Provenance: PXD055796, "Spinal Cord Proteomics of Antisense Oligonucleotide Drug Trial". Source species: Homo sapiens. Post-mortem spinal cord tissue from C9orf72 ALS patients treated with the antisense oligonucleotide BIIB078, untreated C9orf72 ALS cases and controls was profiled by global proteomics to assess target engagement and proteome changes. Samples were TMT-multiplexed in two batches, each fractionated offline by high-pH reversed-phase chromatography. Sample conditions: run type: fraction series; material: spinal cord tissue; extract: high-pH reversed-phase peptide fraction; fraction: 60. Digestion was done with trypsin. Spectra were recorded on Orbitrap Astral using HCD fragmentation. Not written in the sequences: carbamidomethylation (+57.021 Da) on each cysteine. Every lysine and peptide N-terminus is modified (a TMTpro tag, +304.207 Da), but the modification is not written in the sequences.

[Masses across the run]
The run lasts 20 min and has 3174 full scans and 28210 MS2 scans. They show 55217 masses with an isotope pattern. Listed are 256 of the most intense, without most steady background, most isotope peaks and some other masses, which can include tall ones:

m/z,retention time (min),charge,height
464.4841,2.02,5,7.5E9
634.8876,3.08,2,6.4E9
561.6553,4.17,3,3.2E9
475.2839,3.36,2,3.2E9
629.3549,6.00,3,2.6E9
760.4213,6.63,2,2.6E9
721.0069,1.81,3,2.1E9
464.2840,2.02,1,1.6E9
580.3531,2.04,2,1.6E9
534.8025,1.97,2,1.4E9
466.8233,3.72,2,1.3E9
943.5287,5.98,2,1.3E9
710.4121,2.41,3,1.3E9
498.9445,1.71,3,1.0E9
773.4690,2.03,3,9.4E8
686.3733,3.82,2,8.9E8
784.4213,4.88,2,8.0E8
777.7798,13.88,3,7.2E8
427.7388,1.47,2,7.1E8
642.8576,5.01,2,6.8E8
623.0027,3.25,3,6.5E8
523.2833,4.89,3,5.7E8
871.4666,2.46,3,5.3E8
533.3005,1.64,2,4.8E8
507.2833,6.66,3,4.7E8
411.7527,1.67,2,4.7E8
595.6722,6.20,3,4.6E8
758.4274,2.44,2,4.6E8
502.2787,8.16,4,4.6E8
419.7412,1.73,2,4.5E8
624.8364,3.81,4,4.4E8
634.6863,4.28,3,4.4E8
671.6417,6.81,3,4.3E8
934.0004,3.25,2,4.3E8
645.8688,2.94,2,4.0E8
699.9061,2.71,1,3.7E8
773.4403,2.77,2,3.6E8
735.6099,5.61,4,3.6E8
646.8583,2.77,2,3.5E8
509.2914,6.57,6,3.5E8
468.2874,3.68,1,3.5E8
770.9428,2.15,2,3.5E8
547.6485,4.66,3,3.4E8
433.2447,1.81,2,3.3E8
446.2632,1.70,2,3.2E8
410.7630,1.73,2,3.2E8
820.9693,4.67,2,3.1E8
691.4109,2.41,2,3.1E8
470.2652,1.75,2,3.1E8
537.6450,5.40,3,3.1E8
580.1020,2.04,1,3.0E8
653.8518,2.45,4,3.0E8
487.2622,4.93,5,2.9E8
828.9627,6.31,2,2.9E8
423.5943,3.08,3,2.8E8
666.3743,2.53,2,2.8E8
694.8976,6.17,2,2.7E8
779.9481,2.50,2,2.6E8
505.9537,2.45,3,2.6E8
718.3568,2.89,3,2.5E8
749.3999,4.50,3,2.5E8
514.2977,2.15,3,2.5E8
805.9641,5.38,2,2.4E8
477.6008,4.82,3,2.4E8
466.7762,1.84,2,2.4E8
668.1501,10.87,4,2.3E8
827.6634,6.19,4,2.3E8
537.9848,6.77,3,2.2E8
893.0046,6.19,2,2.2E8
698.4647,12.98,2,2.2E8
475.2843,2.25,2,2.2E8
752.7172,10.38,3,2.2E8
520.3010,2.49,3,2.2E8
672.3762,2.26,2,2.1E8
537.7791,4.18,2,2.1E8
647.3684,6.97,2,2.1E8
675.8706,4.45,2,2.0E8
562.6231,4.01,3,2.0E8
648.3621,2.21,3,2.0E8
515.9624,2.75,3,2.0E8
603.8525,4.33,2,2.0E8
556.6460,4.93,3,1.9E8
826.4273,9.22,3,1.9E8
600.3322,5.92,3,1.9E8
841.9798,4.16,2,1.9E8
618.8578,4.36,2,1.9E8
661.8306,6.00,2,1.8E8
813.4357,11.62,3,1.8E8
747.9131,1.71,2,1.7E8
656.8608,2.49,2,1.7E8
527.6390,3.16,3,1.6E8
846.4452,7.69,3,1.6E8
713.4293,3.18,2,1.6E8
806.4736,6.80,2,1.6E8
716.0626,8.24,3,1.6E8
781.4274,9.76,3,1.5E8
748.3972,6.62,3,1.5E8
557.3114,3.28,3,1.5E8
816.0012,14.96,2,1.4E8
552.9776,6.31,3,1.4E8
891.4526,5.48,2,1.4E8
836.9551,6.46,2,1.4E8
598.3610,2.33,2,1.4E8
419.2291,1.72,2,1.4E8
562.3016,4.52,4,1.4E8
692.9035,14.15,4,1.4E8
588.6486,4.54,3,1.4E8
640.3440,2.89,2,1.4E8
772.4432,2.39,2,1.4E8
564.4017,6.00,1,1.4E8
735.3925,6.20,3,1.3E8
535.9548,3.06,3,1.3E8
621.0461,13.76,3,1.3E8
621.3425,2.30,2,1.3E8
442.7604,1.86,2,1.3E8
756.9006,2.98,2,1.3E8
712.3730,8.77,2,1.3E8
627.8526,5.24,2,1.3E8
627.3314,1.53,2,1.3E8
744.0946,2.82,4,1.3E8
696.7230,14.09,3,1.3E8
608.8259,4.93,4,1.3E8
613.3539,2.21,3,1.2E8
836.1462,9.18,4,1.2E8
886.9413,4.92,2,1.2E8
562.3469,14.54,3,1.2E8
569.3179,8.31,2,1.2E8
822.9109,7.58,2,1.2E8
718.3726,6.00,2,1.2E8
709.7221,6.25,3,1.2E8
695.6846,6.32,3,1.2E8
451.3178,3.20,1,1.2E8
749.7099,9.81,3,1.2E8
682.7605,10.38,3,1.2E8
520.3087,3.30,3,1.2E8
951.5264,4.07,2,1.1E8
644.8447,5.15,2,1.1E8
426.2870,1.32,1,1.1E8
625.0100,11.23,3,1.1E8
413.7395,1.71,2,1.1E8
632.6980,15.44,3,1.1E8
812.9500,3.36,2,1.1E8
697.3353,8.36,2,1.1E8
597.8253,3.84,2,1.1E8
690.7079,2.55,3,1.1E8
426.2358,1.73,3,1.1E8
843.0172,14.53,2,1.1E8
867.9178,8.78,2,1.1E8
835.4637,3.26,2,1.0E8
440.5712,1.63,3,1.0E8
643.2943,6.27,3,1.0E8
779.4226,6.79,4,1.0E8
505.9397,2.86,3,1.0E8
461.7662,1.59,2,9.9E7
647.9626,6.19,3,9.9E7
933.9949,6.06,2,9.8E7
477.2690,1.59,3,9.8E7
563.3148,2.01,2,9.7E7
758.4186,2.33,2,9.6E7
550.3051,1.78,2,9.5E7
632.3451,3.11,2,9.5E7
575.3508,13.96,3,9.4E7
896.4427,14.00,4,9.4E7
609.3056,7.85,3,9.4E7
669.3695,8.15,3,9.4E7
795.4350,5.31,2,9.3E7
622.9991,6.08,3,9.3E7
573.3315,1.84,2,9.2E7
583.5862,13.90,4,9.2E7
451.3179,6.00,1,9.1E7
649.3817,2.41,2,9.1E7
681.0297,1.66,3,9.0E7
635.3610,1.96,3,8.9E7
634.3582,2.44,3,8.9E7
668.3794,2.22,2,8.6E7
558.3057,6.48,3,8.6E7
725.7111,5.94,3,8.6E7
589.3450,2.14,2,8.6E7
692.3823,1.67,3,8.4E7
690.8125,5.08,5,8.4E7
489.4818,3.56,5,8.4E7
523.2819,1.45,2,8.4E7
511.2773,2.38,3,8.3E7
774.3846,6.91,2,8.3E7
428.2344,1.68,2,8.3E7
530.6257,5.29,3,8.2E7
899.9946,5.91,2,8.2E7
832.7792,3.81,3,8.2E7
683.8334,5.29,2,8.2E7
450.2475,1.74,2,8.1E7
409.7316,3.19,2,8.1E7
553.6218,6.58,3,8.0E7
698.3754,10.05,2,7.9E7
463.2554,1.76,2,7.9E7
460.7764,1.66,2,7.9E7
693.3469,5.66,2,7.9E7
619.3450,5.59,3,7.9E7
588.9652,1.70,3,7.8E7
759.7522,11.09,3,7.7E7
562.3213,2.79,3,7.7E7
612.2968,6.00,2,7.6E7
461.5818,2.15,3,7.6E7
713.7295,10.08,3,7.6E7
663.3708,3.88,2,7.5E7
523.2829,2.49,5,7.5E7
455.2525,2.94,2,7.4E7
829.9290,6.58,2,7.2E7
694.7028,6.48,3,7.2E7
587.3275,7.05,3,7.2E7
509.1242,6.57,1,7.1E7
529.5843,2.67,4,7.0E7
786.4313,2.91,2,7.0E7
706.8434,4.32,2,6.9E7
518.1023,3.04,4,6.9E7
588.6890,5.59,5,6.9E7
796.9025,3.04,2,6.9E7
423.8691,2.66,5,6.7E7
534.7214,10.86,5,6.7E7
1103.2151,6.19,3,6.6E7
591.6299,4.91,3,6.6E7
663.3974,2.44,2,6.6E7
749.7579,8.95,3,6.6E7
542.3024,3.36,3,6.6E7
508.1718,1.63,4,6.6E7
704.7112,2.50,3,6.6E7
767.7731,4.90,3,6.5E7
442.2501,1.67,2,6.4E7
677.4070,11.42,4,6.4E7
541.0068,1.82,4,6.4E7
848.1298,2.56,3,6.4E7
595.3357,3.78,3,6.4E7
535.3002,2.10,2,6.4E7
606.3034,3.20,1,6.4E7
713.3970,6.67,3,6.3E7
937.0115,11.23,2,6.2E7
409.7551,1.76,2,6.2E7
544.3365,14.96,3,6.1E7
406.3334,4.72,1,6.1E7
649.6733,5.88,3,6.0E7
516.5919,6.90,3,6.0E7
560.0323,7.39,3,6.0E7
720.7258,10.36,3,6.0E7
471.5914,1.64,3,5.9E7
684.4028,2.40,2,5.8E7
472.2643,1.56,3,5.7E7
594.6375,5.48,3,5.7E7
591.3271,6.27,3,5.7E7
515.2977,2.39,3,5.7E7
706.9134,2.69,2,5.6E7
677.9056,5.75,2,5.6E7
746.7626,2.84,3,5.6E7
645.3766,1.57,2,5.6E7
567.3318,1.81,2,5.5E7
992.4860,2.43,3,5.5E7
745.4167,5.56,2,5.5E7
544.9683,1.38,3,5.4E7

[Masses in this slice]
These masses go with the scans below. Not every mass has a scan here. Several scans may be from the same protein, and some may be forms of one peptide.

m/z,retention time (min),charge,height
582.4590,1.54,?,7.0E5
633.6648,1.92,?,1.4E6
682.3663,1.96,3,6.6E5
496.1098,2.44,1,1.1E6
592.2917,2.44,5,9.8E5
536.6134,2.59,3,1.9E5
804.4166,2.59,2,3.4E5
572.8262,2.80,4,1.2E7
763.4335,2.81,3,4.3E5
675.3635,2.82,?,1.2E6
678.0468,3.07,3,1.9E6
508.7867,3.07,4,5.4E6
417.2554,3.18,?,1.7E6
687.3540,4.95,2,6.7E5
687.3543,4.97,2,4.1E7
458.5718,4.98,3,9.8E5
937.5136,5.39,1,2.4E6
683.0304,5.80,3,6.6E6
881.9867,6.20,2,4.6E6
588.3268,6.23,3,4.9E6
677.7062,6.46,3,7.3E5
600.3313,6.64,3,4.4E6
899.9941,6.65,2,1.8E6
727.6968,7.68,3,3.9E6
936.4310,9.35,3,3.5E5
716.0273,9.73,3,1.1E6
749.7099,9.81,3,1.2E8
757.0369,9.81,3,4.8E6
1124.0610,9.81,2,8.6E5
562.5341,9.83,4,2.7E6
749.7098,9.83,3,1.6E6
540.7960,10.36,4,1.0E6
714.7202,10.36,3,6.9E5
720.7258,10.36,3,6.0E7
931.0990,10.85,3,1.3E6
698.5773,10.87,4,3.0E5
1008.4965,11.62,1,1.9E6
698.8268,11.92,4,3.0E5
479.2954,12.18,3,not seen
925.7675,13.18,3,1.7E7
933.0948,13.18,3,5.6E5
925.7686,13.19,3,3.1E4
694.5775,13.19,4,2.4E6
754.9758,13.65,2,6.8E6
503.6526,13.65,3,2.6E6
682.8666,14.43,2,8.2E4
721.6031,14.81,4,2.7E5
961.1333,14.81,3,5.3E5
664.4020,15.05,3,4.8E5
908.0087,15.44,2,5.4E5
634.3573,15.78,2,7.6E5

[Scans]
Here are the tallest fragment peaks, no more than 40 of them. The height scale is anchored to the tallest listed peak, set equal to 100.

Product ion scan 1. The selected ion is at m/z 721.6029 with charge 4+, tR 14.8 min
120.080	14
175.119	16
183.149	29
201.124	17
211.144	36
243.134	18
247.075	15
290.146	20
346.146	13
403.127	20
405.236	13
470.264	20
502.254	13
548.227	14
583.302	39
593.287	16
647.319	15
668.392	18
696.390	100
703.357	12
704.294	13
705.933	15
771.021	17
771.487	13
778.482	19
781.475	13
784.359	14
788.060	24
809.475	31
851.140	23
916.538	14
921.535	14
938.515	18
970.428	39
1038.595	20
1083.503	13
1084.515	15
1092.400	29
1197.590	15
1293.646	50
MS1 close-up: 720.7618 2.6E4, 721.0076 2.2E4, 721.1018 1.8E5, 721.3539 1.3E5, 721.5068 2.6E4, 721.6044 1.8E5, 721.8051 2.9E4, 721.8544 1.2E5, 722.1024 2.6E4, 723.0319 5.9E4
Assignments: 175.119: y1 +R, 290.146: y2 +D, 548.227: y4 +EE, 784.359: y6 +HV, 970.428: y8 +GE, 1083.503: y9 +I, 1293.646: y11 +PL, 647.319: y11(2+), 583.302: b2 +DY, 696.390: b3 +I, 809.475: b4 +I, 938.515: b5 +E, 1084.515: y19-H2O(2+), 668.392: a3, 781.475: a4, 183.149: int. PL-CO, 211.144: int. PL, 243.134: int. IE, 247.075: int. MD
Potential peptides:
  DYIIEVMDSSMPLIGEHVEEDR as its M+2 isotope (confidence 99%)
From: Synapsin-3 (SYN3, O14994)

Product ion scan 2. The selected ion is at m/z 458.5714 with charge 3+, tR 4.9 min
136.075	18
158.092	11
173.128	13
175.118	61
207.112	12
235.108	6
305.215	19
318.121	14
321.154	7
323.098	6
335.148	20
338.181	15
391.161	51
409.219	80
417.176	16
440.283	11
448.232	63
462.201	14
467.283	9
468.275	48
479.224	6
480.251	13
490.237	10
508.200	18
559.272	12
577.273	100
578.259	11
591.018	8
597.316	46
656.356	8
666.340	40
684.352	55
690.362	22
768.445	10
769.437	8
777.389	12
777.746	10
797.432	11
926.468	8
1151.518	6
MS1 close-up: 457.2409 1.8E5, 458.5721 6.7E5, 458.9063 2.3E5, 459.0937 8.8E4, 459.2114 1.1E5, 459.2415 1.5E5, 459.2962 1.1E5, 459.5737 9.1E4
Assignments: 175.118: y1 +R, 335.148: y2 +C, 448.232: y3 +L, 577.273: y4 +E, 690.362: y5 +L, 777.389: y6 +S, 468.275: b1 +Y, 597.316: b2 +E, 684.352: b3 +S, 797.432: b4 +L, 926.468: b5 +E, 158.092: y1-NH3, 318.121: y2-NH3, 666.340: b3-H2O, 440.283: a1, 656.356: a3, 769.437: a4, 136.075: immonium Y, 305.215: whole tag
Potential peptides:
  YESLELCR (confidence 99%)
From: Clathrin heavy chain 1 (CLTC, Q00610)

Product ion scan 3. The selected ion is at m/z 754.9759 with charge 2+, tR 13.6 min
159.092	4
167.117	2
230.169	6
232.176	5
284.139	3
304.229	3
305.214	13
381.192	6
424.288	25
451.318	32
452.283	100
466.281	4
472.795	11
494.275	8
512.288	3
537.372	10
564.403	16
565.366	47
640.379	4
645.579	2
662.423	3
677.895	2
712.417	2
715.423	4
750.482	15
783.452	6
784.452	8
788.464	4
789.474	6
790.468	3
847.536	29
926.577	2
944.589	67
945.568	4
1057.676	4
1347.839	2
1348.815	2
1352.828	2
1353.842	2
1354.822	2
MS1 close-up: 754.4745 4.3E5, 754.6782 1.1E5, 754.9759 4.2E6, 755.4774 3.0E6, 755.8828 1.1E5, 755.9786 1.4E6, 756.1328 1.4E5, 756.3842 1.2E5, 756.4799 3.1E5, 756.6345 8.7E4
Assignments: 451.318: y1 +K, 564.403: y2 +L, 750.482: y3 +W, 847.536: y4 +P, 944.589: y5 +P, 472.795: y5(2+), 1057.676: y6 +I, 452.283: b1 +F, 565.366: b2 +I, 662.423: b3 +P, 424.288: a1, 537.372: a2, 284.139: int. PW, 381.192: int. PPW, 494.275: int. IPPW, 159.092: immonium W, 305.214: whole tag
Potential peptides:
  FIPPWLK (confidence 99%)
From: Band 4.1-like protein 2 (EPB41L2, O43491)

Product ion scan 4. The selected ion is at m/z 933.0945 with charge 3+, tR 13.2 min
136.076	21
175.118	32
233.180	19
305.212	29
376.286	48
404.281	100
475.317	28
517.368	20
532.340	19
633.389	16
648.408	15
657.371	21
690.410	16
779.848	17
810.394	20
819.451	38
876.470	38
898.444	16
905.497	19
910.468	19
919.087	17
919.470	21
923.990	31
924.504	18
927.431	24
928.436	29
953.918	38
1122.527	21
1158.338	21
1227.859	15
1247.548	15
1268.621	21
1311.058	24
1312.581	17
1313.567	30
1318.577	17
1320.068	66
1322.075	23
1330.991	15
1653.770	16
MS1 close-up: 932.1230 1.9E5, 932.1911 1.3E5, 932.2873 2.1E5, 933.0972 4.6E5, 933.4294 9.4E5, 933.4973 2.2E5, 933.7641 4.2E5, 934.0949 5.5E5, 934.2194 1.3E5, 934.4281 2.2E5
Assignments: 175.118: y1 +R, 657.371: y6, 1312.581: y11, 404.281: b1 +V, 517.368: b2 +L, 648.408: b3 +M, 1122.527: b7, 376.286: a1, 927.431: prec-NH3(3+), 136.076: immonium Y, 305.212: whole tag
Potential peptides:
  VLMEDDDLYSCMVENPISQGR + a sodium ion in place of a proton (+21.982 Da) (site open) (confidence 40%)
From: Hepatic and glial cell adhesion molecule (HEPACAM, Q14CZ8), if the peptide is right

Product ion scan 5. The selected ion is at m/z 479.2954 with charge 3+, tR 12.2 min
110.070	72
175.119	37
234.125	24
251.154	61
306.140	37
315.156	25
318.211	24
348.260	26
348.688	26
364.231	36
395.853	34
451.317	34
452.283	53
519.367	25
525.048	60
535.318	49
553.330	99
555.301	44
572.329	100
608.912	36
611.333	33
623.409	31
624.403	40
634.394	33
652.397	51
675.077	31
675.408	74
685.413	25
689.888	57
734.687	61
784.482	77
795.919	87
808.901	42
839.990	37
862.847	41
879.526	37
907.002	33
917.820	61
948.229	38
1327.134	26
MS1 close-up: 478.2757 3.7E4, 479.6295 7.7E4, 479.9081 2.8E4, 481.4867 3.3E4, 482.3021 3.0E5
Assignments: 175.119: y1 +R, 572.329: y4 +HIF, 685.413: y5 +L, 784.482: y6 +V, 452.283: b1 +F, 553.330: b2 +T, 652.397: b3 +V, 555.301: y4-NH3, 535.318: b2-H2O, 624.403: a3, 364.231: int. LHI, 110.070: immonium H
Potential peptides:
  FTVVLHIFR (confidence 99%)
From: Putative GTP-binding protein 6 (GTPBP6, O43824)

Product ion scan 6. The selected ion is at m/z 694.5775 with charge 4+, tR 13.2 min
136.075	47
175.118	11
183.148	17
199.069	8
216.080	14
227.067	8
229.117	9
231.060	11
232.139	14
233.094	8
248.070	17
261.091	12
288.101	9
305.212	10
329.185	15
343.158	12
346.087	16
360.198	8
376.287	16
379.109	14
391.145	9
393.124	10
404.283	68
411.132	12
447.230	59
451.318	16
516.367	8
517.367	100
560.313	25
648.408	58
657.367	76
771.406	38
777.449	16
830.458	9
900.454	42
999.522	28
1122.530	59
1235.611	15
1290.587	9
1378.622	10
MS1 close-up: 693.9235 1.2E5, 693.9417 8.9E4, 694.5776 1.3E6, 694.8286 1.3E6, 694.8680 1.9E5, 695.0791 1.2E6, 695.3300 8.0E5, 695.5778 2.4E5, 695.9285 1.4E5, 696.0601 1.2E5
Assignments: 175.118: y1 +R, 232.139: y2 +G, 360.198: y3 +Q, 447.230: y4 +S, 560.313: y5 +I, 657.367: y6 +P, 329.185: y6(2+), 771.406: y7 +N, 900.454: y8 +E, 999.522: y9 +V, 1290.587: y11 +CM, 404.283: b1 +V, 517.367: b2 +L, 648.408: b3 +M, 777.449: b4 +E, 1122.530: b7 +DDD, 1235.611: b8 +L, 376.287: a1, 229.117: int. DL, 231.060: int. DD, 233.094: int. ME-CO, 248.070: int. SC, 261.091: int. ME, 343.158: int. VEN, 346.087: int. DDD, 379.109: int. SCM, 391.145: int. CMV, 393.124: int. YSC-H2O, 411.132: int. YSC, 136.075: immonium Y, 305.212: whole tag
Potential peptides:
  VLMEDDDLYSCMVENPISQGR (confidence 99%)
From: Hepatic and glial cell adhesion molecule (HEPACAM, Q14CZ8)

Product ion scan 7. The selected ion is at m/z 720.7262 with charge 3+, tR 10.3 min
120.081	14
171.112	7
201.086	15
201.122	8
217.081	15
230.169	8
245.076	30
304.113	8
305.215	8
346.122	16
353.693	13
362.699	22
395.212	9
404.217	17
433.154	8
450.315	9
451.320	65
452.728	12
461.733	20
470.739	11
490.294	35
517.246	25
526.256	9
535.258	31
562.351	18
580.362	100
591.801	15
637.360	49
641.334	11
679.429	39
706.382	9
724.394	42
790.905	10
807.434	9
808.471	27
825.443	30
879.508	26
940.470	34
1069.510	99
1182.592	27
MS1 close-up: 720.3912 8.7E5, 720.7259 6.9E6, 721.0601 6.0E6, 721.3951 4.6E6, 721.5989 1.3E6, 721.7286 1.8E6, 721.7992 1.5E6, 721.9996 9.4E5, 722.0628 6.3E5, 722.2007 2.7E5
Assignments: 451.320: y1 +K, 580.362: y2 +E, 679.429: y3 +V, 808.471: y4 +E, 879.508: y5 +A, 490.294: b2 +GQ, 637.360: b3 +F, 724.394: b4 +S, 825.443: b5 +T, 940.470: b6 +D, 1069.510: b7 +E, 1182.592: b8 +L, 562.351: y2-H2O, 706.382: b4-H2O, 807.434: b5-H2O, 171.112: int. VA, 201.086: int. AE, 217.081: int. TD, 245.076: int. DE, 304.113: int. STD, 346.122: int. TDE, 433.154: int. STDE, 120.081: immonium F, 305.215: whole tag
Potential peptides:
  GQFSTDELVAEVEK (confidence 99%)
From: Clathrin heavy chain 1 (CLTC, Q00610) (or a close relative)

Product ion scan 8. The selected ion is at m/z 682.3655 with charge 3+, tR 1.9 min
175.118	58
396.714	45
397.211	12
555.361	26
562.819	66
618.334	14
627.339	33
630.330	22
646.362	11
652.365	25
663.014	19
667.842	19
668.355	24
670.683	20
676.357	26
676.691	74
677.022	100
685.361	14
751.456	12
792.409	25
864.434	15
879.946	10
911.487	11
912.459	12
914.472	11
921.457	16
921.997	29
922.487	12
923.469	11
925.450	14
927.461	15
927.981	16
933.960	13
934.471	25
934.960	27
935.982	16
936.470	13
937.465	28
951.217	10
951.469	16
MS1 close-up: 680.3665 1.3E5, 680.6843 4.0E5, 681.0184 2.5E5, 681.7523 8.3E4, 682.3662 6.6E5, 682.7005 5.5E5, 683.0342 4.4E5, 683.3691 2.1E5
Assignments: 175.118: y1 +R, 555.361: y5, 562.819: y10(2+), 627.339: y11(2+) +E, 792.409: b4, 396.714: b4(2+), 921.457: b5 +E, 935.982: b14(2+), 751.456: y7-NH3, 911.487: y8-NH3, 618.334: y11-H2O(2+), 927.461: b14-NH3(2+), 676.357: prec-H2O(3+), 676.691: prec-NH3(3+), 677.022: prec-NH3(3+) iso1
Potential peptides:
  TRDDEPVCGRPLGIR (confidence 90%)
From: Adipocyte plasma membrane-associated protein (APMAP, Q9HDC9)

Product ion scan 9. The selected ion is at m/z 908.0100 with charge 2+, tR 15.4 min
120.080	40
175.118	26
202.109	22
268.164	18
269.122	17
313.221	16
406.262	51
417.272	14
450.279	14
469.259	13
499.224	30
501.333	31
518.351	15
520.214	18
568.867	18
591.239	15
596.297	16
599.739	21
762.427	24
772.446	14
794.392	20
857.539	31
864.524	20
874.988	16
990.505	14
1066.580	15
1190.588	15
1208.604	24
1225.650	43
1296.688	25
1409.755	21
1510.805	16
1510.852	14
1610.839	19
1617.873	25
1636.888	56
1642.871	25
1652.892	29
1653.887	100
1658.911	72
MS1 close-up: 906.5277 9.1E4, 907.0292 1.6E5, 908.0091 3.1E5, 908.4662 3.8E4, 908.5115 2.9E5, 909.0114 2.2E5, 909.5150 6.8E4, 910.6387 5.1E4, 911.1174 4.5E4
Assignments: 175.118: y1 +R, 1225.650: y11, 1296.688: y12 +A, 1409.755: y13 +L, 406.262: b1 +T, 857.539: b6, 794.392: y7-NH3, 1208.604: y11-NH3, 501.333: b2-H2O, 268.164: int. PGL, 120.080: immonium F
Potential peptides:
  TLAPGLFFSLMASR (confidence 90%)
From: Dehydrogenase/reductase SDR family member 7B (DHRS7B, Q6IAN0)

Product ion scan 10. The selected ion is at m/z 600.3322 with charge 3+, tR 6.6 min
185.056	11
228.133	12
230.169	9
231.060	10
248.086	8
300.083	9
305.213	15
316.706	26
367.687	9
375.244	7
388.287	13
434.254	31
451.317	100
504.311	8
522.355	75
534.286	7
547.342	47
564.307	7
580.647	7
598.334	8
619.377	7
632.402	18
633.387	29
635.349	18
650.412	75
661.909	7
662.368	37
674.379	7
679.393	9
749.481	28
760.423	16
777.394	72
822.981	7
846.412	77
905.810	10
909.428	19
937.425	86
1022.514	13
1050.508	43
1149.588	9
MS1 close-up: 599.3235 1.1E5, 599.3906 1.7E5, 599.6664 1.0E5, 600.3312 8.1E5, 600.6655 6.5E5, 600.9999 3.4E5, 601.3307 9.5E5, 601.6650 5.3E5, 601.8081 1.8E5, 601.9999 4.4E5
Assignments: 451.317: y1 +K, 522.355: y2 +A, 650.412: y3 +Q, 749.481: y4 +V, 375.244: y4(2+), 434.254: b1 +E, 547.342: b2 +I, 662.368: b3 +D, 777.394: b4 +D, 937.425: b5 +C, 1050.508: b6 +L, 1149.588: b7 +V, 632.402: y3-H2O, 633.387: y3-NH3, 909.428: a5, 1022.514: a6, 228.133: int. VQ, 231.060: int. DD, 305.213: whole tag
Potential peptides:
  EIDDCLVQAK (confidence 99%)
From: Receptor expression-enhancing protein 1 (REEP1, Q9H902)

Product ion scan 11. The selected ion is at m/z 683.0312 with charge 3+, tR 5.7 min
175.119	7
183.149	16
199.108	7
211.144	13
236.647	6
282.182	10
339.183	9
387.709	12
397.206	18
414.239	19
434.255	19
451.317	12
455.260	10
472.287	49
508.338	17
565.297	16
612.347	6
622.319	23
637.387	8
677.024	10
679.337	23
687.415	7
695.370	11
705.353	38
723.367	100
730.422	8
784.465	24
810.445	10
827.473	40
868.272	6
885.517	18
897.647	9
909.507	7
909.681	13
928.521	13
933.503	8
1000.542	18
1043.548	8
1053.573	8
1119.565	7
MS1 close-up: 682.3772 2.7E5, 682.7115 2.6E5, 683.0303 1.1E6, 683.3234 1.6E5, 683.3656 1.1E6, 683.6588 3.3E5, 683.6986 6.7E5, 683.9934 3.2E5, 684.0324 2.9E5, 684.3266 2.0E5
Assignments: 175.119: y1 +R, 472.287: y4 +PVT, 236.647: y4(2+), 730.422: y6 +TR[+0.9840], 827.473: y7 +P, 414.239: y7(2+), 928.521: y8 +T, 1043.548: y9 +D, 434.255: b1 +E, 565.297: b2 +M, 622.319: b3 +G, 723.367: b4 +T, 933.503: b6 +PL, 1119.565: b8 +AD, 455.260: y4-NH3, 612.347: y5-NH3, 810.445: y7-NH3, 705.353: b4-H2O, 695.370: a4, 677.024: prec-H2O(3+), 183.149: int. PL-CO, 199.108: int. TP, 211.144: int. PL, 282.182: int. PLA, 397.206: int. PLAD
Potential peptides:
  EMGTPLADTPTR[+0.9840]PVTR (confidence 90%)
From: Dihydropyrimidinase-related protein 5 (DPYSL5, Q9BPU6)

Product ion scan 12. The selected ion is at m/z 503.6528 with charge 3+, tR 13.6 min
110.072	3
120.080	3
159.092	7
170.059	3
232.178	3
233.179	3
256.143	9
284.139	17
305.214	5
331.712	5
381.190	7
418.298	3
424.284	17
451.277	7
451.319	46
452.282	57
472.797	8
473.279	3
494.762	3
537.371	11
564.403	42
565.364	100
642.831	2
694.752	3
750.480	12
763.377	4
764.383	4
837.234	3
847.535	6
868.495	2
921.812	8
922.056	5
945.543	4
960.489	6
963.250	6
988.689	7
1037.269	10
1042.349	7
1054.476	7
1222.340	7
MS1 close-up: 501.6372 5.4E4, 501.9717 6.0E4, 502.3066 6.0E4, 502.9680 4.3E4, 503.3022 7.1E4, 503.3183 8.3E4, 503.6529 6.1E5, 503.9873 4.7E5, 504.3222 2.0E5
The same neutral mass as scan 3, at another charge and at about the same time. Recurring here: that scan's b1, b2, y1, y2, y3, y4 and y5(2+).
Assignments: 451.319: y1 +K, 564.403: y2 +L, 750.480: y3 +W, 847.535: y4 +P, 472.797: y5(2+) +P, 452.282: b1 +F, 565.364: b2 +I, 945.543: b5 +PPW, 424.284: a1, 537.371: a2, 256.143: int. PW-CO, 284.139: int. PW, 381.190: int. PPW, 120.080: immonium F, 159.092: immonium W, 305.214: whole tag
Potential peptides:
  FIPPWLK (confidence 98%)
From: Band 4.1-like protein 2 (EPB41L2, O43491)

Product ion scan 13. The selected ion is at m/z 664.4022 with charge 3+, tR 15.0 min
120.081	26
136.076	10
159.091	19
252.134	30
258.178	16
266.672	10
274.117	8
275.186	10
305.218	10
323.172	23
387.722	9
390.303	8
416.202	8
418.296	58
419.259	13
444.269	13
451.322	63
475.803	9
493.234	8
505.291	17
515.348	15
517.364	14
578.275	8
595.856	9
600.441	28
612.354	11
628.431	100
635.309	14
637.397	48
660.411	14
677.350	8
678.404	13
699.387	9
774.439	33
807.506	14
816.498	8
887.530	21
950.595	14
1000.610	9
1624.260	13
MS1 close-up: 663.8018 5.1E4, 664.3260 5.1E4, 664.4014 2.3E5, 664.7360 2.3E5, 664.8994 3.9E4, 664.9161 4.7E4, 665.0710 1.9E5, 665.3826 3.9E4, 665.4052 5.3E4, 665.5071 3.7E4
Assignments: 451.322: y1 +K, 637.397: y2 +W, 807.506: y4 +GL, 418.296: b1 +L, 515.348: b2 +P, 628.431: b3 +L, 950.595: b7, 390.303: a1, 600.441: a3, 252.134: int. PPG, 323.172: int. PPGA, 120.081: immonium F, 159.091: immonium W
Potential peptides:
  LPLPPGAFSGLWK (confidence 99%)
From: Acyl-CoA synthetase short-chain family member 3, mitochondrial (ACSS3, Q9H6R3)

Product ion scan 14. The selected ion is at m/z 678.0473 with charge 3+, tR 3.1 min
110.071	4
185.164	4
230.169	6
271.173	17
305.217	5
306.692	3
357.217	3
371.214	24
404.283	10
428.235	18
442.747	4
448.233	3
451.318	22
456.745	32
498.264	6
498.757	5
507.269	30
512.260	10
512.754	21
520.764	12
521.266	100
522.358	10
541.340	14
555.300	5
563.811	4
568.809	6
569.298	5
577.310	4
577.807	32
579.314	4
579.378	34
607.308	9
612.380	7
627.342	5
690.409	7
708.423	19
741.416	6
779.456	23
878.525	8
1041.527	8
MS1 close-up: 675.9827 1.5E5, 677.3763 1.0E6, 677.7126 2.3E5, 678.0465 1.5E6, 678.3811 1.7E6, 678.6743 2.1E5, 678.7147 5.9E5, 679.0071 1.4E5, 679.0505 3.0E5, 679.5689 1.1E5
Assignments: 451.318: y1 +K, 522.358: y2 +A, 579.378: y3 +G, 708.423: y4 +E, 779.456: y5 +A, 878.525: y6 +V, 404.283: b1 +V, 541.340: b2 +H, 271.173: b2(2+), 612.380: b3 +A, 306.692: b3(2+), 741.416: b4 +E, 371.214: b4(2+), 428.235: b5(2+) +N, 456.745: b6(2+) +G, 1041.527: b7 +E, 521.266: b7(2+), 577.807: b8(2+) +L, 627.342: b9(2+) +V, 690.409: y4-H2O, 448.233: b6-NH3(2+), 512.260: b7-H2O(2+), 512.754: b7-NH3(2+), 568.809: b8-H2O(2+), 569.298: b8-NH3(2+), 110.071: immonium H
Potential peptides:
  VHAENGELVAEGAK (confidence 99%)
From: Dihydropyrimidinase-related protein 5 (DPYSL5, Q9BPU6)

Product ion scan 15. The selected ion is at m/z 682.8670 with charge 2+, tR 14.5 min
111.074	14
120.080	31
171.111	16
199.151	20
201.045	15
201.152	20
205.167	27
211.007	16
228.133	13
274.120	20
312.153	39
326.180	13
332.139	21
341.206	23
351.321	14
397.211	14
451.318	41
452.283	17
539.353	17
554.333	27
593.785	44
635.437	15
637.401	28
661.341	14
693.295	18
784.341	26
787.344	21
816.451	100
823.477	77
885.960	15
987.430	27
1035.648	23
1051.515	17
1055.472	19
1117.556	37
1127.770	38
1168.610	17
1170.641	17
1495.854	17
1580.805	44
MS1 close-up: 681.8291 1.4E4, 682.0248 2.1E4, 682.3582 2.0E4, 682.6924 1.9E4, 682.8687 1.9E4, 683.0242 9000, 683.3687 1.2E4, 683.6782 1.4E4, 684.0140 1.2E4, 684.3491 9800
Assignments: no assignments
Potential peptides: no confident match

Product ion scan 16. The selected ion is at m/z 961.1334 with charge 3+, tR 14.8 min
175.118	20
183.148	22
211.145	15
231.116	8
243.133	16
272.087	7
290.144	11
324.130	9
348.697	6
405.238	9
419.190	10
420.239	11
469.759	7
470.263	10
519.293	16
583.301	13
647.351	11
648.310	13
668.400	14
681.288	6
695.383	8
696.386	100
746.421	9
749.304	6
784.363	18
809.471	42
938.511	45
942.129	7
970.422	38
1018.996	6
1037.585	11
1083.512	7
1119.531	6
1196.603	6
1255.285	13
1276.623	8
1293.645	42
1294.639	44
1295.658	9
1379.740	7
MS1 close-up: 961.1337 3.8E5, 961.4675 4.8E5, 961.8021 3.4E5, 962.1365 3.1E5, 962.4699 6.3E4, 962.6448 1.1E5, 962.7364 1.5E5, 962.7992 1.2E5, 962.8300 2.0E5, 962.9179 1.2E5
Assignments: 175.118: y1 +R, 290.144: y2 +D, 419.190: y3 +E, 784.363: y6 +HVE, 970.422: y8 +GE, 1083.512: y9 +I, 1196.603: y10 +L, 1293.645: y11 +P, 420.239: b1 +D, 583.301: b2 +Y, 696.386: b3 +I, 809.471: b4 +I, 938.511: b5 +E, 1037.585: b6 +V, 1276.623: y11-NH3, 668.400: a3, 183.148: int. PL-CO, 211.145: int. PL, 231.116: int. VM, 243.133: int. IE, 324.130: int. GEH, 647.351: int. PLIGEH, 1294.639: y11 iso1
Potential peptides:
  DYIIEVMDSSMPLIGEHVEEDR (confidence 99%)
From: Synapsin-3 (SYN3, O14994)

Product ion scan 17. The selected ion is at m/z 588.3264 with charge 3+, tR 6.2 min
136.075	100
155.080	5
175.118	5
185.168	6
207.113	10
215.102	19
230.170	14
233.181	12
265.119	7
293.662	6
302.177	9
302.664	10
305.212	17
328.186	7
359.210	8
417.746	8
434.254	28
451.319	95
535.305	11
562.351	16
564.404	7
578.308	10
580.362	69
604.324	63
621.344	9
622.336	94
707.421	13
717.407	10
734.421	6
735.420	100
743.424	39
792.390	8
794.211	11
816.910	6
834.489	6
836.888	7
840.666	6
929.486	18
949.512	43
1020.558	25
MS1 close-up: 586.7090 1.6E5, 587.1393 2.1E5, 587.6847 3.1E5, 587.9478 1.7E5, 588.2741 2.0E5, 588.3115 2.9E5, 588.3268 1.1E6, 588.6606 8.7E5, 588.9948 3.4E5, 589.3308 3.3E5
Assignments: 451.319: y1 +K, 580.362: y2 +E, 743.424: y3 +Y, 929.486: y5 +DA, 434.254: b1 +E, 535.305: b2 +T, 622.336: b3 +S, 735.420: b4 +L, 834.489: b5 +V, 949.512: b6 +D, 1020.558: b7 +A, 562.351: y2-H2O, 604.324: b3-H2O, 717.407: b4-H2O, 707.421: a4, 215.102: int. VD, 328.186: int. LVD, 136.075: immonium Y, 305.212: whole tag
Potential peptides:
  ETSLVDAYEK (confidence 99%)
From: Dihydropyrimidinase-related protein 5 (DPYSL5, Q9BPU6)

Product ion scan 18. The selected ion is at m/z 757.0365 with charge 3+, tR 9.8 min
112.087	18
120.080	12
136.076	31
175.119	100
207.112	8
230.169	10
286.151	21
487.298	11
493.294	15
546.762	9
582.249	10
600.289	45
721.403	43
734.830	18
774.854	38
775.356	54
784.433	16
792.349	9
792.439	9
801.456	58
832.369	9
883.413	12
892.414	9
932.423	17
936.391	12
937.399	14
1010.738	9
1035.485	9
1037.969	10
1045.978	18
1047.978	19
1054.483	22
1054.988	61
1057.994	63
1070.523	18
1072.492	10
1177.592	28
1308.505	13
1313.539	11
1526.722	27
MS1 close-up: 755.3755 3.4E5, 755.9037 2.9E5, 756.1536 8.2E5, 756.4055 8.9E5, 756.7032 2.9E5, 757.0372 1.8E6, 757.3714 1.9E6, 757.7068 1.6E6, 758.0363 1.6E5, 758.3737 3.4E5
Assignments: 175.119: y1 +R, 487.298: y4 +LAQ, 801.456: y7 +NIS, 1177.592: y10 +NFD, 774.854: y13(2+) +AYD[+21.9819], 832.369: y14(2+) +D, 932.423: y16(2+) +SI, 493.294: b2 +TS, 721.403: b4 +ID, 792.439: b5 +A, 286.151: y2-NH3, 784.433: y7-NH3, 112.087: immonium R-NH3, 120.080: immonium F, 136.076: immonium Y, 775.356: y13(2+) iso1
Potential peptides:
  TSIDAYDNFDNISLAQR and a sodium ion in place of a proton (+21.982 Da), position not fixed by the fragments (confidence 90%)
From: Clathrin heavy chain 1 (CLTC, Q00610)

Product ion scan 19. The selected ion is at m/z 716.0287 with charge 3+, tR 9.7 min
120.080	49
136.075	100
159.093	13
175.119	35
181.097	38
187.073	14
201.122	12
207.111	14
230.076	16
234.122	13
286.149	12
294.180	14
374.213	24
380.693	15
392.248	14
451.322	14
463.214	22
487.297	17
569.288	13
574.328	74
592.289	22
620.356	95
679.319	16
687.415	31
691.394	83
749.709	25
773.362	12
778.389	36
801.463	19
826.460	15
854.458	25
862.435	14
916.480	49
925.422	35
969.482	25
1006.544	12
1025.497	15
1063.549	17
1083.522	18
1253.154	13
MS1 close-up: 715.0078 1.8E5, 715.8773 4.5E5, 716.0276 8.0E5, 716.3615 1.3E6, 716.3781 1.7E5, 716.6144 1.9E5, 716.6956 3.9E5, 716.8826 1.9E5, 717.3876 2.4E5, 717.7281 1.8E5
Compared with scan 18, the neutral mass is about 123.02 Da lighter. Recurring here: that scan's y1, y4 and y7.
Assignments: 175.119: y1 +R, 374.213: y3 +AQ, 487.297: y4 +L, 574.328: y5 +S, 687.415: y6 +I, 801.463: y7 +N, 916.480: y8 +D, 1063.549: y9 +F, 392.248: b1 +S, 620.356: b3 +ID, 691.394: b4 +A, 854.458: b5 +Y, 969.482: b6 +D, 1083.522: b7 +N, 286.149: y2-NH3, 826.460: a5, 201.122: int. IS, 230.076: int. DN, 463.214: int. IDAY, 120.080: immonium F, 136.075: immonium Y
Potential peptides:
  SIDAYDNFDNISLAQR (confidence 99%)
From: Clathrin heavy chain 1 (CLTC, Q00610)

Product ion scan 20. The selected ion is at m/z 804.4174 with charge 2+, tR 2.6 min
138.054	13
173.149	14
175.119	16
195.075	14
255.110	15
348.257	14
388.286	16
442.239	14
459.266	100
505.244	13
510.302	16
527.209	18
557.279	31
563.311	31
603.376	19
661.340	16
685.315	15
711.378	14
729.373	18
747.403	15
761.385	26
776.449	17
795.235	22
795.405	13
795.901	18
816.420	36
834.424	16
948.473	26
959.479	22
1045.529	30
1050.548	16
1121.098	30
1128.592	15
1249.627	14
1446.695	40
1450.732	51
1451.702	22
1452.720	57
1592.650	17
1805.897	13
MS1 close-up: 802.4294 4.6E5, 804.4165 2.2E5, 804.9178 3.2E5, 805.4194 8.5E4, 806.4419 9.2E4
Assignments: 175.119: y1 +R, 459.266: y4 +IGN, 948.473: y9, 1045.529: y10 +P, 563.311: b3 +SGN, 747.403: b5 +PS, 834.424: b6 +S, 442.239: y4-NH3, 557.279: y5-NH3, 729.373: b5-H2O, 816.420: b6-H2O, 795.405: prec-H2O(2+), 795.901: prec-NH3(2+)
Potential peptides:
  SGNPSSLSDIGNR (confidence 99%)
From: Voltage-dependent L-type calcium channel subunit beta-3 (CACNB3, P54284)

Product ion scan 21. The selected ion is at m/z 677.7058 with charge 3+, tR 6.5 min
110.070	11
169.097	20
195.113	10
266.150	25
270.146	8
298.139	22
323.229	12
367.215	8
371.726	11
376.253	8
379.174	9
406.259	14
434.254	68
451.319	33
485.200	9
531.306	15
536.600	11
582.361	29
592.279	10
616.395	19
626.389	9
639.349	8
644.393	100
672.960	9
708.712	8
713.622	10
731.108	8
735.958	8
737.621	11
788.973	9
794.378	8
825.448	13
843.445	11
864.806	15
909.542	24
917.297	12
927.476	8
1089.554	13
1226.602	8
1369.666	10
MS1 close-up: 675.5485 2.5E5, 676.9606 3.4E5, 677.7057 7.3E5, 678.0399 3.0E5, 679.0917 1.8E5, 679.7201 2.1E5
Assignments: 451.319: y1 +K, 582.361: y2 +M, 825.448: y4 +NE, 434.254: b1 +E, 531.306: b2 +P, 644.393: b3 +L, 909.542: b6 +PPA, 626.389: b3-H2O, 406.259: a1, 616.395: a3, 169.097: int. PA, 195.113: int. PP, 266.150: int. PPA, 298.139: int. PAE
Potential peptides:
  EPLPPAPAENEMK (confidence 99%)
From: Rho guanine nucleotide exchange factor 10 (ARHGEF10, O15013)

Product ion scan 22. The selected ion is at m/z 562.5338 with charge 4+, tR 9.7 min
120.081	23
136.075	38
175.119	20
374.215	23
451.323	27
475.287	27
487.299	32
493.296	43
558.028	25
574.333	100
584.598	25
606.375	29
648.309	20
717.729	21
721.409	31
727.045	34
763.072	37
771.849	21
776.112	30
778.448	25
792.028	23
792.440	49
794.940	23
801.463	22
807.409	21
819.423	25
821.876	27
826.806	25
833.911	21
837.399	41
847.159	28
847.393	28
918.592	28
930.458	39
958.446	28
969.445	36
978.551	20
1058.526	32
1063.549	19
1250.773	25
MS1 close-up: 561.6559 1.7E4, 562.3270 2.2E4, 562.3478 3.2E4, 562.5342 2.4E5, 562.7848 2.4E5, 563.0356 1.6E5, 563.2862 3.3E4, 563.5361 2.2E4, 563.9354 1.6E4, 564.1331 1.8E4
Relative to scan 18, this peptide measures about 21.98 Da lighter. Recurring here: that scan's b2, b4, b5, y1, y4 and y7.
Assignments: 175.119: y1 +R, 374.215: y3 +AQ, 487.299: y4 +L, 574.333: y5 +S, 801.463: y7 +NI, 1063.549: y9 +FD, 493.296: b2 +TS, 606.375: b3 +I, 721.409: b4 +D, 792.440: b5 +A, 475.287: b2-H2O, 558.028: prec-H2O(4+), 120.081: immonium F, 136.075: immonium Y
Potential peptides:
  TSIDAYDNFDNISLAQR (confidence 99%)
From: Clathrin heavy chain 1 (CLTC, Q00610)

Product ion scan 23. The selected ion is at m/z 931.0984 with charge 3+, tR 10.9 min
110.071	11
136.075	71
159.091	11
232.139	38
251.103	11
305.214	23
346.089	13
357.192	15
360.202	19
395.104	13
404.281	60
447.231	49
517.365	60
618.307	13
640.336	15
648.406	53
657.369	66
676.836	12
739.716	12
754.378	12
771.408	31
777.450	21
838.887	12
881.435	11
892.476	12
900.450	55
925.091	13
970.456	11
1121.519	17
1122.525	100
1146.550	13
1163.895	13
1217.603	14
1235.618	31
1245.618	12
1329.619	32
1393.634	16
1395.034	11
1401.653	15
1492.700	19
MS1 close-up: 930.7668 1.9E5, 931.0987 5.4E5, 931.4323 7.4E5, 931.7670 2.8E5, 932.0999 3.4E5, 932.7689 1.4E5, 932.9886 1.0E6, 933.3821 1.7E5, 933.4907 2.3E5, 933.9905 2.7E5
Against scan 6, this peptide measures about 15.99 Da heavier. Shared peaks include that scan's b7, b8, y2, y3, y4, y6, y7 and y8.
Assignments: 232.139: y2 +GR, 360.202: y3 +Q, 447.231: y4 +S, 657.369: y6 +PI, 771.408: y7 +N, 900.450: y8 +E, 1146.550: y10 +M[+15.9949]V, 1393.634: y12 +SC, 404.281: b1 +V, 517.365: b2 +L, 648.406: b3 +M, 777.450: b4 +E, 892.476: b5 +D, 1122.525: b7 +DD, 1235.618: b8 +L, 640.336: y6-NH3, 754.378: y7-NH3, 1329.619: y12-CH4SO, 1217.603: b8-H2O, 925.091: prec-H2O(3+), 251.103: int. YS, 346.089: int. DDD, 395.104: int. SCM[+15.9949], 136.075: immonium Y, 305.214: whole tag
Potential peptides:
  VLMEDDDLYSCM[+15.9949]VENPISQGR (confidence 99%)
From: Hepatic and glial cell adhesion molecule (HEPACAM, Q14CZ8)

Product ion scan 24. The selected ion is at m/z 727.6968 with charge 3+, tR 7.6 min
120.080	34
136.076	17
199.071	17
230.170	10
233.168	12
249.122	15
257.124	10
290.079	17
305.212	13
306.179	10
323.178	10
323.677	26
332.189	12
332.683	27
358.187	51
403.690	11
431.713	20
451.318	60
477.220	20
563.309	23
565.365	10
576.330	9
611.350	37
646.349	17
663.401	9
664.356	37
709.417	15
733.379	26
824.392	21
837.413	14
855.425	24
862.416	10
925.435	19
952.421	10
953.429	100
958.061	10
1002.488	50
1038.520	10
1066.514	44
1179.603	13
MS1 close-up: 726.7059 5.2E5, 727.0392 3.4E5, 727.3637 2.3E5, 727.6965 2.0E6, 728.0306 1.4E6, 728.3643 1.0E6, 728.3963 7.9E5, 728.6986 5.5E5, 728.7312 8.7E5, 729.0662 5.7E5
Assignments: 451.318: y1 +K, 611.350: y2 +C, 306.179: y2(2+), 855.425: y4 +ED, 1002.488: y5 +F, 563.309: b3 +GSN, 664.356: b4 +T, 824.392: b5 +C, 953.429: b6 +E, 1066.514: b7 +L, 1179.603: b8 +I, 837.413: y4-H2O, 646.349: b4-H2O, 925.435: a6, 1038.520: a7, 290.079: int. CE, 120.080: immonium F, 305.212: whole tag
Potential peptides:
  GSNTCELIFEDCK (confidence 99%)
From: Isovaleryl-CoA dehydrogenase, mitochondrial (IVD, P26440)

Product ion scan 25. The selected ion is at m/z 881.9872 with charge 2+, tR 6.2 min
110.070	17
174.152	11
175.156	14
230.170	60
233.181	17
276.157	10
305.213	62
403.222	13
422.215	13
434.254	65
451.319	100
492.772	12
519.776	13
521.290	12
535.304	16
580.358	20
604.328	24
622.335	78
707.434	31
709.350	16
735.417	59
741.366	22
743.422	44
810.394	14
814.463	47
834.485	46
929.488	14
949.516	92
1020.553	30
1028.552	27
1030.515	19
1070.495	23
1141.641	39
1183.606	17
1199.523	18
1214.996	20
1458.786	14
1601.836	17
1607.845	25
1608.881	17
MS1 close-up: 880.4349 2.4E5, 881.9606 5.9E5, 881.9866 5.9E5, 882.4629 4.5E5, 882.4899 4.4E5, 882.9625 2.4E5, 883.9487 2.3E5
Same neutral mass as scan 17, at another charge and at about the same time. The peaks in common include that scan's b4, b5, b6, b7, y1, y2, y3 and y5.
Assignments: 451.319: y1 +K, 580.358: y2 +E, 743.422: y3 +Y, 814.463: y4 +A, 929.488: y5 +D, 1028.552: y6 +V, 1141.641: y7 +L, 434.254: b1 +E, 535.304: b2 +T, 622.335: b3 +S, 735.417: b4 +L, 834.485: b5 +V, 949.516: b6 +D, 1020.553: b7 +A, 1183.606: b8 +Y, 604.328: b3-H2O, 305.213: whole tag
Potential peptides:
  ETSLVDAYEK (confidence 99%)
From: Dihydropyrimidinase-related protein 5 (DPYSL5, Q9BPU6)

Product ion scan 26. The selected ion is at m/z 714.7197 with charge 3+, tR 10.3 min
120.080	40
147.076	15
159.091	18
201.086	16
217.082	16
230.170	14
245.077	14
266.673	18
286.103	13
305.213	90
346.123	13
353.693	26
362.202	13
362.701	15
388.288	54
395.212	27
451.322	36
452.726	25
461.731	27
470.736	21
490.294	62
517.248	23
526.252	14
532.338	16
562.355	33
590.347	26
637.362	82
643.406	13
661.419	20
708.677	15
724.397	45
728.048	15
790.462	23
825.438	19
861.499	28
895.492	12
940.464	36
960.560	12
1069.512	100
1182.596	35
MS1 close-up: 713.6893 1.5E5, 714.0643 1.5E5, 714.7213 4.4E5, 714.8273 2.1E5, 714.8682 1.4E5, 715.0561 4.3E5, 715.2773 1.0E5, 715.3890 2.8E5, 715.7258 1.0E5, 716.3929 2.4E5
Against scan 7, the neutral mass is about 18.02 Da lighter. The peaks in common include scan 7's b2, b3, b4, b5, b6, b7, b8 and y1. Shifted by that mass: scan 7's y2 to 562.355, y3 to 661.419, y4 to 790.462, y5 to 861.499.
Assignments: 451.322: y1 +K, 562.355: y2 +E[-18.0106], 661.419: y3 +V, 790.462: y4 +E, 861.499: y5 +A, 960.560: y6 +V, 490.294: b2 +GQ, 637.362: b3 +F, 724.397: b4 +S, 825.438: b5 +T, 940.464: b6 +D, 1069.512: b7 +E, 1182.596: b8 +L, 643.406: y3-H2O, 201.086: int. AE, 217.082: int. TD, 245.077: int. DE, 346.123: int. TDE, 120.080: immonium F, 305.213: whole tag
Potential peptides:
  GQFSTDELVAEVE[-18.0106]K (confidence 90%)
From: Clathrin heavy chain 1 (CLTC, Q00610) (or a close relative)

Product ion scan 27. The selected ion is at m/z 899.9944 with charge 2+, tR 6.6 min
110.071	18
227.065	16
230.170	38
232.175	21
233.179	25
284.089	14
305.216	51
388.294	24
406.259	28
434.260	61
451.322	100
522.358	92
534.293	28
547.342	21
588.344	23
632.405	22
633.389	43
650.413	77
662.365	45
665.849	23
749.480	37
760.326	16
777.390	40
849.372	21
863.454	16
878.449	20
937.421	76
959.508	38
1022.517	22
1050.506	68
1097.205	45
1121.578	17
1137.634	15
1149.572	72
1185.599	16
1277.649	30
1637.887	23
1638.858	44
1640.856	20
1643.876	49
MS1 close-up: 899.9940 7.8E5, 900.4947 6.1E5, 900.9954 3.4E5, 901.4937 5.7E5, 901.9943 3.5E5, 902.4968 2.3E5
Same neutral mass as scan 10, at another charge and at about the same time. Shared peaks include that scan's b4, b5, b6, b7, y1, y2, y3 and y4.
Assignments: 451.322: y1 +K, 522.358: y2 +A, 650.413: y3 +Q, 749.480: y4 +V, 1137.634: y7 +DCL, 434.260: b1 +E, 547.342: b2 +I, 662.365: b3 +D, 777.390: b4 +D, 937.421: b5 +C, 1050.506: b6 +L, 1149.572: b7 +V, 1277.649: b8 +Q, 632.405: y3-H2O, 633.389: y3-NH3, 406.259: a1, 1022.517: a6, 1121.578: a7, 305.216: whole tag
Potential peptides:
  EIDDCLVQAK (confidence 99%)
From: Receptor expression-enhancing protein 1 (REEP1, Q9H902)

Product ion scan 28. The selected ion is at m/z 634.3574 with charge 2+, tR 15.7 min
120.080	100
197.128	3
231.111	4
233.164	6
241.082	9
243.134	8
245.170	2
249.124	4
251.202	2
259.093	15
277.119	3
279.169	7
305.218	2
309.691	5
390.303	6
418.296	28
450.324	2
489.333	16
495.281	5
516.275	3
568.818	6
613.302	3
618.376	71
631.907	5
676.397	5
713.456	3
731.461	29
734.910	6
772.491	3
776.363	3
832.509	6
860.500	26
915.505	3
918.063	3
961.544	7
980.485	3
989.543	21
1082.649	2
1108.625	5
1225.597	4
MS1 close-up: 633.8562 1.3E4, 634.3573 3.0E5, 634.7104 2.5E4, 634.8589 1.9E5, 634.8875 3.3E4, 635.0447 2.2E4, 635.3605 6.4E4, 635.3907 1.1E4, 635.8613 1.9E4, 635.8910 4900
Assignments: 279.169: y2 +FI, 418.296: b1 +L, 489.333: b2 +A, 618.376: b3 +E, 731.461: b4 +L, 860.500: b5 +E, 989.543: b6 +E, 390.303: a1, 832.509: a5, 961.544: a6, 241.082: int. EE-H2O, 243.134: int. EL, 249.124: int. EF-CO, 259.093: int. EE, 277.119: int. EF, 120.080: immonium F
Potential peptides:
  LAELEEFI (confidence 99%)
From: Clathrin heavy chain 1 (CLTC, Q00610)

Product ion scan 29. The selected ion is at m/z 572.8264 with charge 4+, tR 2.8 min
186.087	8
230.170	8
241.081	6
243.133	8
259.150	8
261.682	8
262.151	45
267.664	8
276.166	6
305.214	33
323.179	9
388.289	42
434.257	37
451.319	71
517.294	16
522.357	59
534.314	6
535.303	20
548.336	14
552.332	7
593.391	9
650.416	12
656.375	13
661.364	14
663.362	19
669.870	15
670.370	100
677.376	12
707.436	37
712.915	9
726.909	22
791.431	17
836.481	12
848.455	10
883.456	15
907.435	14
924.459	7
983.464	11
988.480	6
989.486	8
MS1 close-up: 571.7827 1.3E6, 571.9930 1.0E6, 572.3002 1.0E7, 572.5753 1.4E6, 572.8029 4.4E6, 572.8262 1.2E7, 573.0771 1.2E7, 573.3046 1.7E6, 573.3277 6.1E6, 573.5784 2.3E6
Assignments: 451.319: y1 +K, 522.357: y2 +A, 261.682: y2(2+), 593.391: y3 +A, 650.416: y4 +G, 707.436: y5 +G, 836.481: y6 +E, 434.257: b1 +E, 535.303: b2 +T, 663.362: b3 +Q, 907.435: b5 +ED, 670.370: b6(2+) +K, 726.909: b7(2+) +L, 791.431: b8(2+) +E, 848.455: b10(2+) +GG, 517.294: b2-H2O, 661.364: b6-H2O(2+), 186.087: int. GGA, 243.133: int. LE, 548.336: int. DK, 677.376: int. EDK, 305.214: whole tag
Potential peptides:
  ETQEDKLEGGAAK (confidence 99%)
From: Band 4.1-like protein 2 (EPB41L2, O43491)

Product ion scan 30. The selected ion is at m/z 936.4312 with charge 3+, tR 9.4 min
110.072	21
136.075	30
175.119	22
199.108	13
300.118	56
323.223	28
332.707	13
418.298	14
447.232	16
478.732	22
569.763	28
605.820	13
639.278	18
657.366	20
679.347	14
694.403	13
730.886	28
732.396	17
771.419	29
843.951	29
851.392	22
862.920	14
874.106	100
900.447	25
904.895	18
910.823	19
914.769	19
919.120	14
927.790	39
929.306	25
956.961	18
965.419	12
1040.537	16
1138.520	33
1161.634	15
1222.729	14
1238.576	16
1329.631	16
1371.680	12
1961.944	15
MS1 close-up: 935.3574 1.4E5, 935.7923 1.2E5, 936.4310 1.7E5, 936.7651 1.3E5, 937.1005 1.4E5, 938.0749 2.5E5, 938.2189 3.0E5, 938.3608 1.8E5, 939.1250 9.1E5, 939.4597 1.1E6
Against scan 23, the neutral mass is about 16.00 Da heavier. Shared peaks include that scan's y4, y6, y7 and y8. Shifted by that mass: that scan's b7 to 1138.520.
Assignments: 175.119: y1 +R, 447.232: y4 +SQG, 657.366: y6 +PI, 771.419: y7 +N, 900.447: y8 +E, 1138.520: b7, 136.075: immonium Y
Potential peptides:
  VLM[+15.9949]EDDDLYSCM[+15.9949]VENPISQGR (confidence 90%)
From: Hepatic and glial cell adhesion molecule (HEPACAM, Q14CZ8)

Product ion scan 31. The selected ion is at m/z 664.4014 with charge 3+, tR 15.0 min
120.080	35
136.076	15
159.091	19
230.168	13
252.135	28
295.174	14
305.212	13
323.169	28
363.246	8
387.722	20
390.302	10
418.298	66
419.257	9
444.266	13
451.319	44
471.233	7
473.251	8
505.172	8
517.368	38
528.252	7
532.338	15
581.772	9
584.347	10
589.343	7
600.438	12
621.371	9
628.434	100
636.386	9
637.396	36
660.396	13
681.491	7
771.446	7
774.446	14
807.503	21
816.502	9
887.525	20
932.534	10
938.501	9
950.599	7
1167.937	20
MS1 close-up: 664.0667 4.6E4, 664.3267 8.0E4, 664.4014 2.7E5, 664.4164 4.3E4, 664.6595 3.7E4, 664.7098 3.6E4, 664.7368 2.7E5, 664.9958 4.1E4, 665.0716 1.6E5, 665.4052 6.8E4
The same precursor as scan 13 and at about the same time. The peaks in common include that scan's b1, b3, b7, y1, y2 and y4.
Assignments: 451.319: y1 +K, 637.396: y2 +W, 807.503: y4 +GL, 418.298: b1 +L, 628.434: b3 +PL, 950.599: b7, 390.302: a1, 600.438: a3, 252.135: int. PPG, 323.169: int. PPGA, 120.080: immonium F, 159.091: immonium W, 305.212: whole tag
Potential peptides:
  LPLPPGAFSGLWK (confidence 99%)
From: Acyl-CoA synthetase short-chain family member 3, mitochondrial (ACSS3, Q9H6R3)

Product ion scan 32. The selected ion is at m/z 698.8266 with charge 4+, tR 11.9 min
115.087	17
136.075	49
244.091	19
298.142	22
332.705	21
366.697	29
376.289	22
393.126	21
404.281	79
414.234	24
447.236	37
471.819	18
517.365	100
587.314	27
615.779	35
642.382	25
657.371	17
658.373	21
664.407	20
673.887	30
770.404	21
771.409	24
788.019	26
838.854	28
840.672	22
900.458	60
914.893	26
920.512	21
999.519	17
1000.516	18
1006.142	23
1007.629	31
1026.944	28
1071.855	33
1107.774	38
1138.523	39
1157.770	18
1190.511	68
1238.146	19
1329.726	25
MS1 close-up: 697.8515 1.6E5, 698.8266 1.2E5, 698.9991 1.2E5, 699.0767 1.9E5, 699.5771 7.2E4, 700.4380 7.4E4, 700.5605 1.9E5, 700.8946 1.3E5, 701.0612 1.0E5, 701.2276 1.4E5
Assignments: 447.236: y4, 657.371: y6 +PI, 771.409: y7 +N, 900.458: y8 +E, 999.519: y9 +V, 404.281: b1 +V, 517.365: b2 +L, 664.407: b3 +M[+15.9949], 1138.523: b7, 376.289: a1, 136.075: immonium Y, 658.373: y6 iso1, 1000.516: y9 iso1
Potential peptides:
  VLM[+15.9949]EDDDLYSCMVENPISQGR as its M+1 isotope (confidence 90%)
From: Hepatic and glial cell adhesion molecule (HEPACAM, Q14CZ8)

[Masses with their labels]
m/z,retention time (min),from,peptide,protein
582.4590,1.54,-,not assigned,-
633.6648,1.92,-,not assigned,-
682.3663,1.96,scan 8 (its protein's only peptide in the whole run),TRDDEPVCGRPLGIR,APMAP (rests on one peptide)
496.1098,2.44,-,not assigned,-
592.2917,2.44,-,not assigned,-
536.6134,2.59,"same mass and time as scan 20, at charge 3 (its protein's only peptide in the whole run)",SGNPSSLSDIGNR,CACNB3 (rests on one peptide)
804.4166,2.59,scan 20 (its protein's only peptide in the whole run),SGNPSSLSDIGNR,CACNB3 (rests on one peptide)
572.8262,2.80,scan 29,ETQEDKLEGGAAK,EPB41L2
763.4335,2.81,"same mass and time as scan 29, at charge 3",ETQEDKLEGGAAK,EPB41L2
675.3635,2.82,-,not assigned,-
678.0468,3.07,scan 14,VHAENGELVAEGAK,DPYSL5
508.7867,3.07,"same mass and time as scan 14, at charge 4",VHAENGELVAEGAK,DPYSL5
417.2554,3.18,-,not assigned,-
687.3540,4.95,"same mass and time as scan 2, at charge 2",YESLELCR,CLTC
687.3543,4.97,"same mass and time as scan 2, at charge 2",YESLELCR,CLTC
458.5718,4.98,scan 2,YESLELCR,CLTC
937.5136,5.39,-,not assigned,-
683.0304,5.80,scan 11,EMGTPLADTPTR[+0.9840]PVTR,DPYSL5
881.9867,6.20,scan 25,ETSLVDAYEK,DPYSL5
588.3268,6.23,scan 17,ETSLVDAYEK,DPYSL5
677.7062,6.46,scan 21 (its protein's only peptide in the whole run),EPLPPAPAENEMK,ARHGEF10 (rests on one peptide)
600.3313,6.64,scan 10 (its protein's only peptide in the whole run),EIDDCLVQAK,REEP1 (rests on one peptide)
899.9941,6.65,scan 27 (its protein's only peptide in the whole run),EIDDCLVQAK,REEP1 (rests on one peptide)
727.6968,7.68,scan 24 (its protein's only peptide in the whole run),GSNTCELIFEDCK,IVD (rests on one peptide)
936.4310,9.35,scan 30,VLM[+15.9949]EDDDLYSCM[+15.9949]VENPISQGR,HEPACAM
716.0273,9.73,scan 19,SIDAYDNFDNISLAQR,CLTC
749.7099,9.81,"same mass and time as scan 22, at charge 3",TSIDAYDNFDNISLAQR,CLTC
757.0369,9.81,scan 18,"TSIDAYDNFDNISLAQR, carrying a sodium ion in place of a proton (+21.982 Da) at an undetermined site",CLTC
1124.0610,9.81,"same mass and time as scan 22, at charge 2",TSIDAYDNFDNISLAQR,CLTC
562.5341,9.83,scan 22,TSIDAYDNFDNISLAQR,CLTC
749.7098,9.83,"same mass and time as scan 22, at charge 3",TSIDAYDNFDNISLAQR,CLTC
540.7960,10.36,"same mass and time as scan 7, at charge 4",GQFSTDELVAEVEK,CLTC (or a close relative)
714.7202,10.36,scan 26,GQFSTDELVAEVE[-18.0106]K,CLTC (or a close relative)
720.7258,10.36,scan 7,GQFSTDELVAEVEK,CLTC (or a close relative)
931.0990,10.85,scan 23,VLMEDDDLYSCM[+15.9949]VENPISQGR,HEPACAM
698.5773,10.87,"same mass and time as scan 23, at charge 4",VLMEDDDLYSCM[+15.9949]VENPISQGR,HEPACAM
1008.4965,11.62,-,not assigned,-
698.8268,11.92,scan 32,VLM[+15.9949]EDDDLYSCMVENPISQGR as its M+1 isotope,HEPACAM
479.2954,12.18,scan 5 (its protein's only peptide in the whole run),FTVVLHIFR,GTPBP6 (rests on one peptide)
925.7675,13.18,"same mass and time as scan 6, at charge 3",VLMEDDDLYSCMVENPISQGR,HEPACAM
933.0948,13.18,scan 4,VLMEDDDLYSCMVENPISQGR + a sodium ion in place of a proton (+21.982 Da) (site open) (only a guess),"HEPACAM, if the peptide is right"
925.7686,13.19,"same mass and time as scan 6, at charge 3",VLMEDDDLYSCMVENPISQGR,HEPACAM
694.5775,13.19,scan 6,VLMEDDDLYSCMVENPISQGR,HEPACAM
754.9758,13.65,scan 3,FIPPWLK,EPB41L2
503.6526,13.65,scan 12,FIPPWLK,EPB41L2
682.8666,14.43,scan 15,not assigned,-
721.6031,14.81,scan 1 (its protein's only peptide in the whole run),DYIIEVMDSSMPLIGEHVEEDR as its M+2 isotope,SYN3 (rests on one peptide)
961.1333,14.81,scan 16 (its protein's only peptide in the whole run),DYIIEVMDSSMPLIGEHVEEDR,SYN3 (rests on one peptide)
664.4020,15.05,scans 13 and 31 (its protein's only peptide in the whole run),LPLPPGAFSGLWK,ACSS3 (rests on one peptide)
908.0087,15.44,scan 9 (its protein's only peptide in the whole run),TLAPGLFFSLMASR,DHRS7B (rests on one peptide)
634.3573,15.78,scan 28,LAELEEFI,CLTC

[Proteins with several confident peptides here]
- Scans 2, 7, 18, 19, 22, 26 and 28: 5 peptides of Clathrin heavy chain 1 (CLTC, Q00610). These scans cover residues 430-437, 838-851, 1183-1190 and 1482-1498 of its 1675 residues. 1 of the peptides could also come from a close relative.
- Scans 3, 12 and 29: 2 peptides of Band 4.1-like protein 2 (EPB41L2, O43491). These scans cover residues 77-83 and 179-191 of its 1005 residues.
- Scans 11, 14, 17 and 25: 3 peptides of Dihydropyrimidinase-related protein 5 (DPYSL5, Q9BPU6). These scans cover residues 106-115, 190-203 and 506-521 of its 564 residues.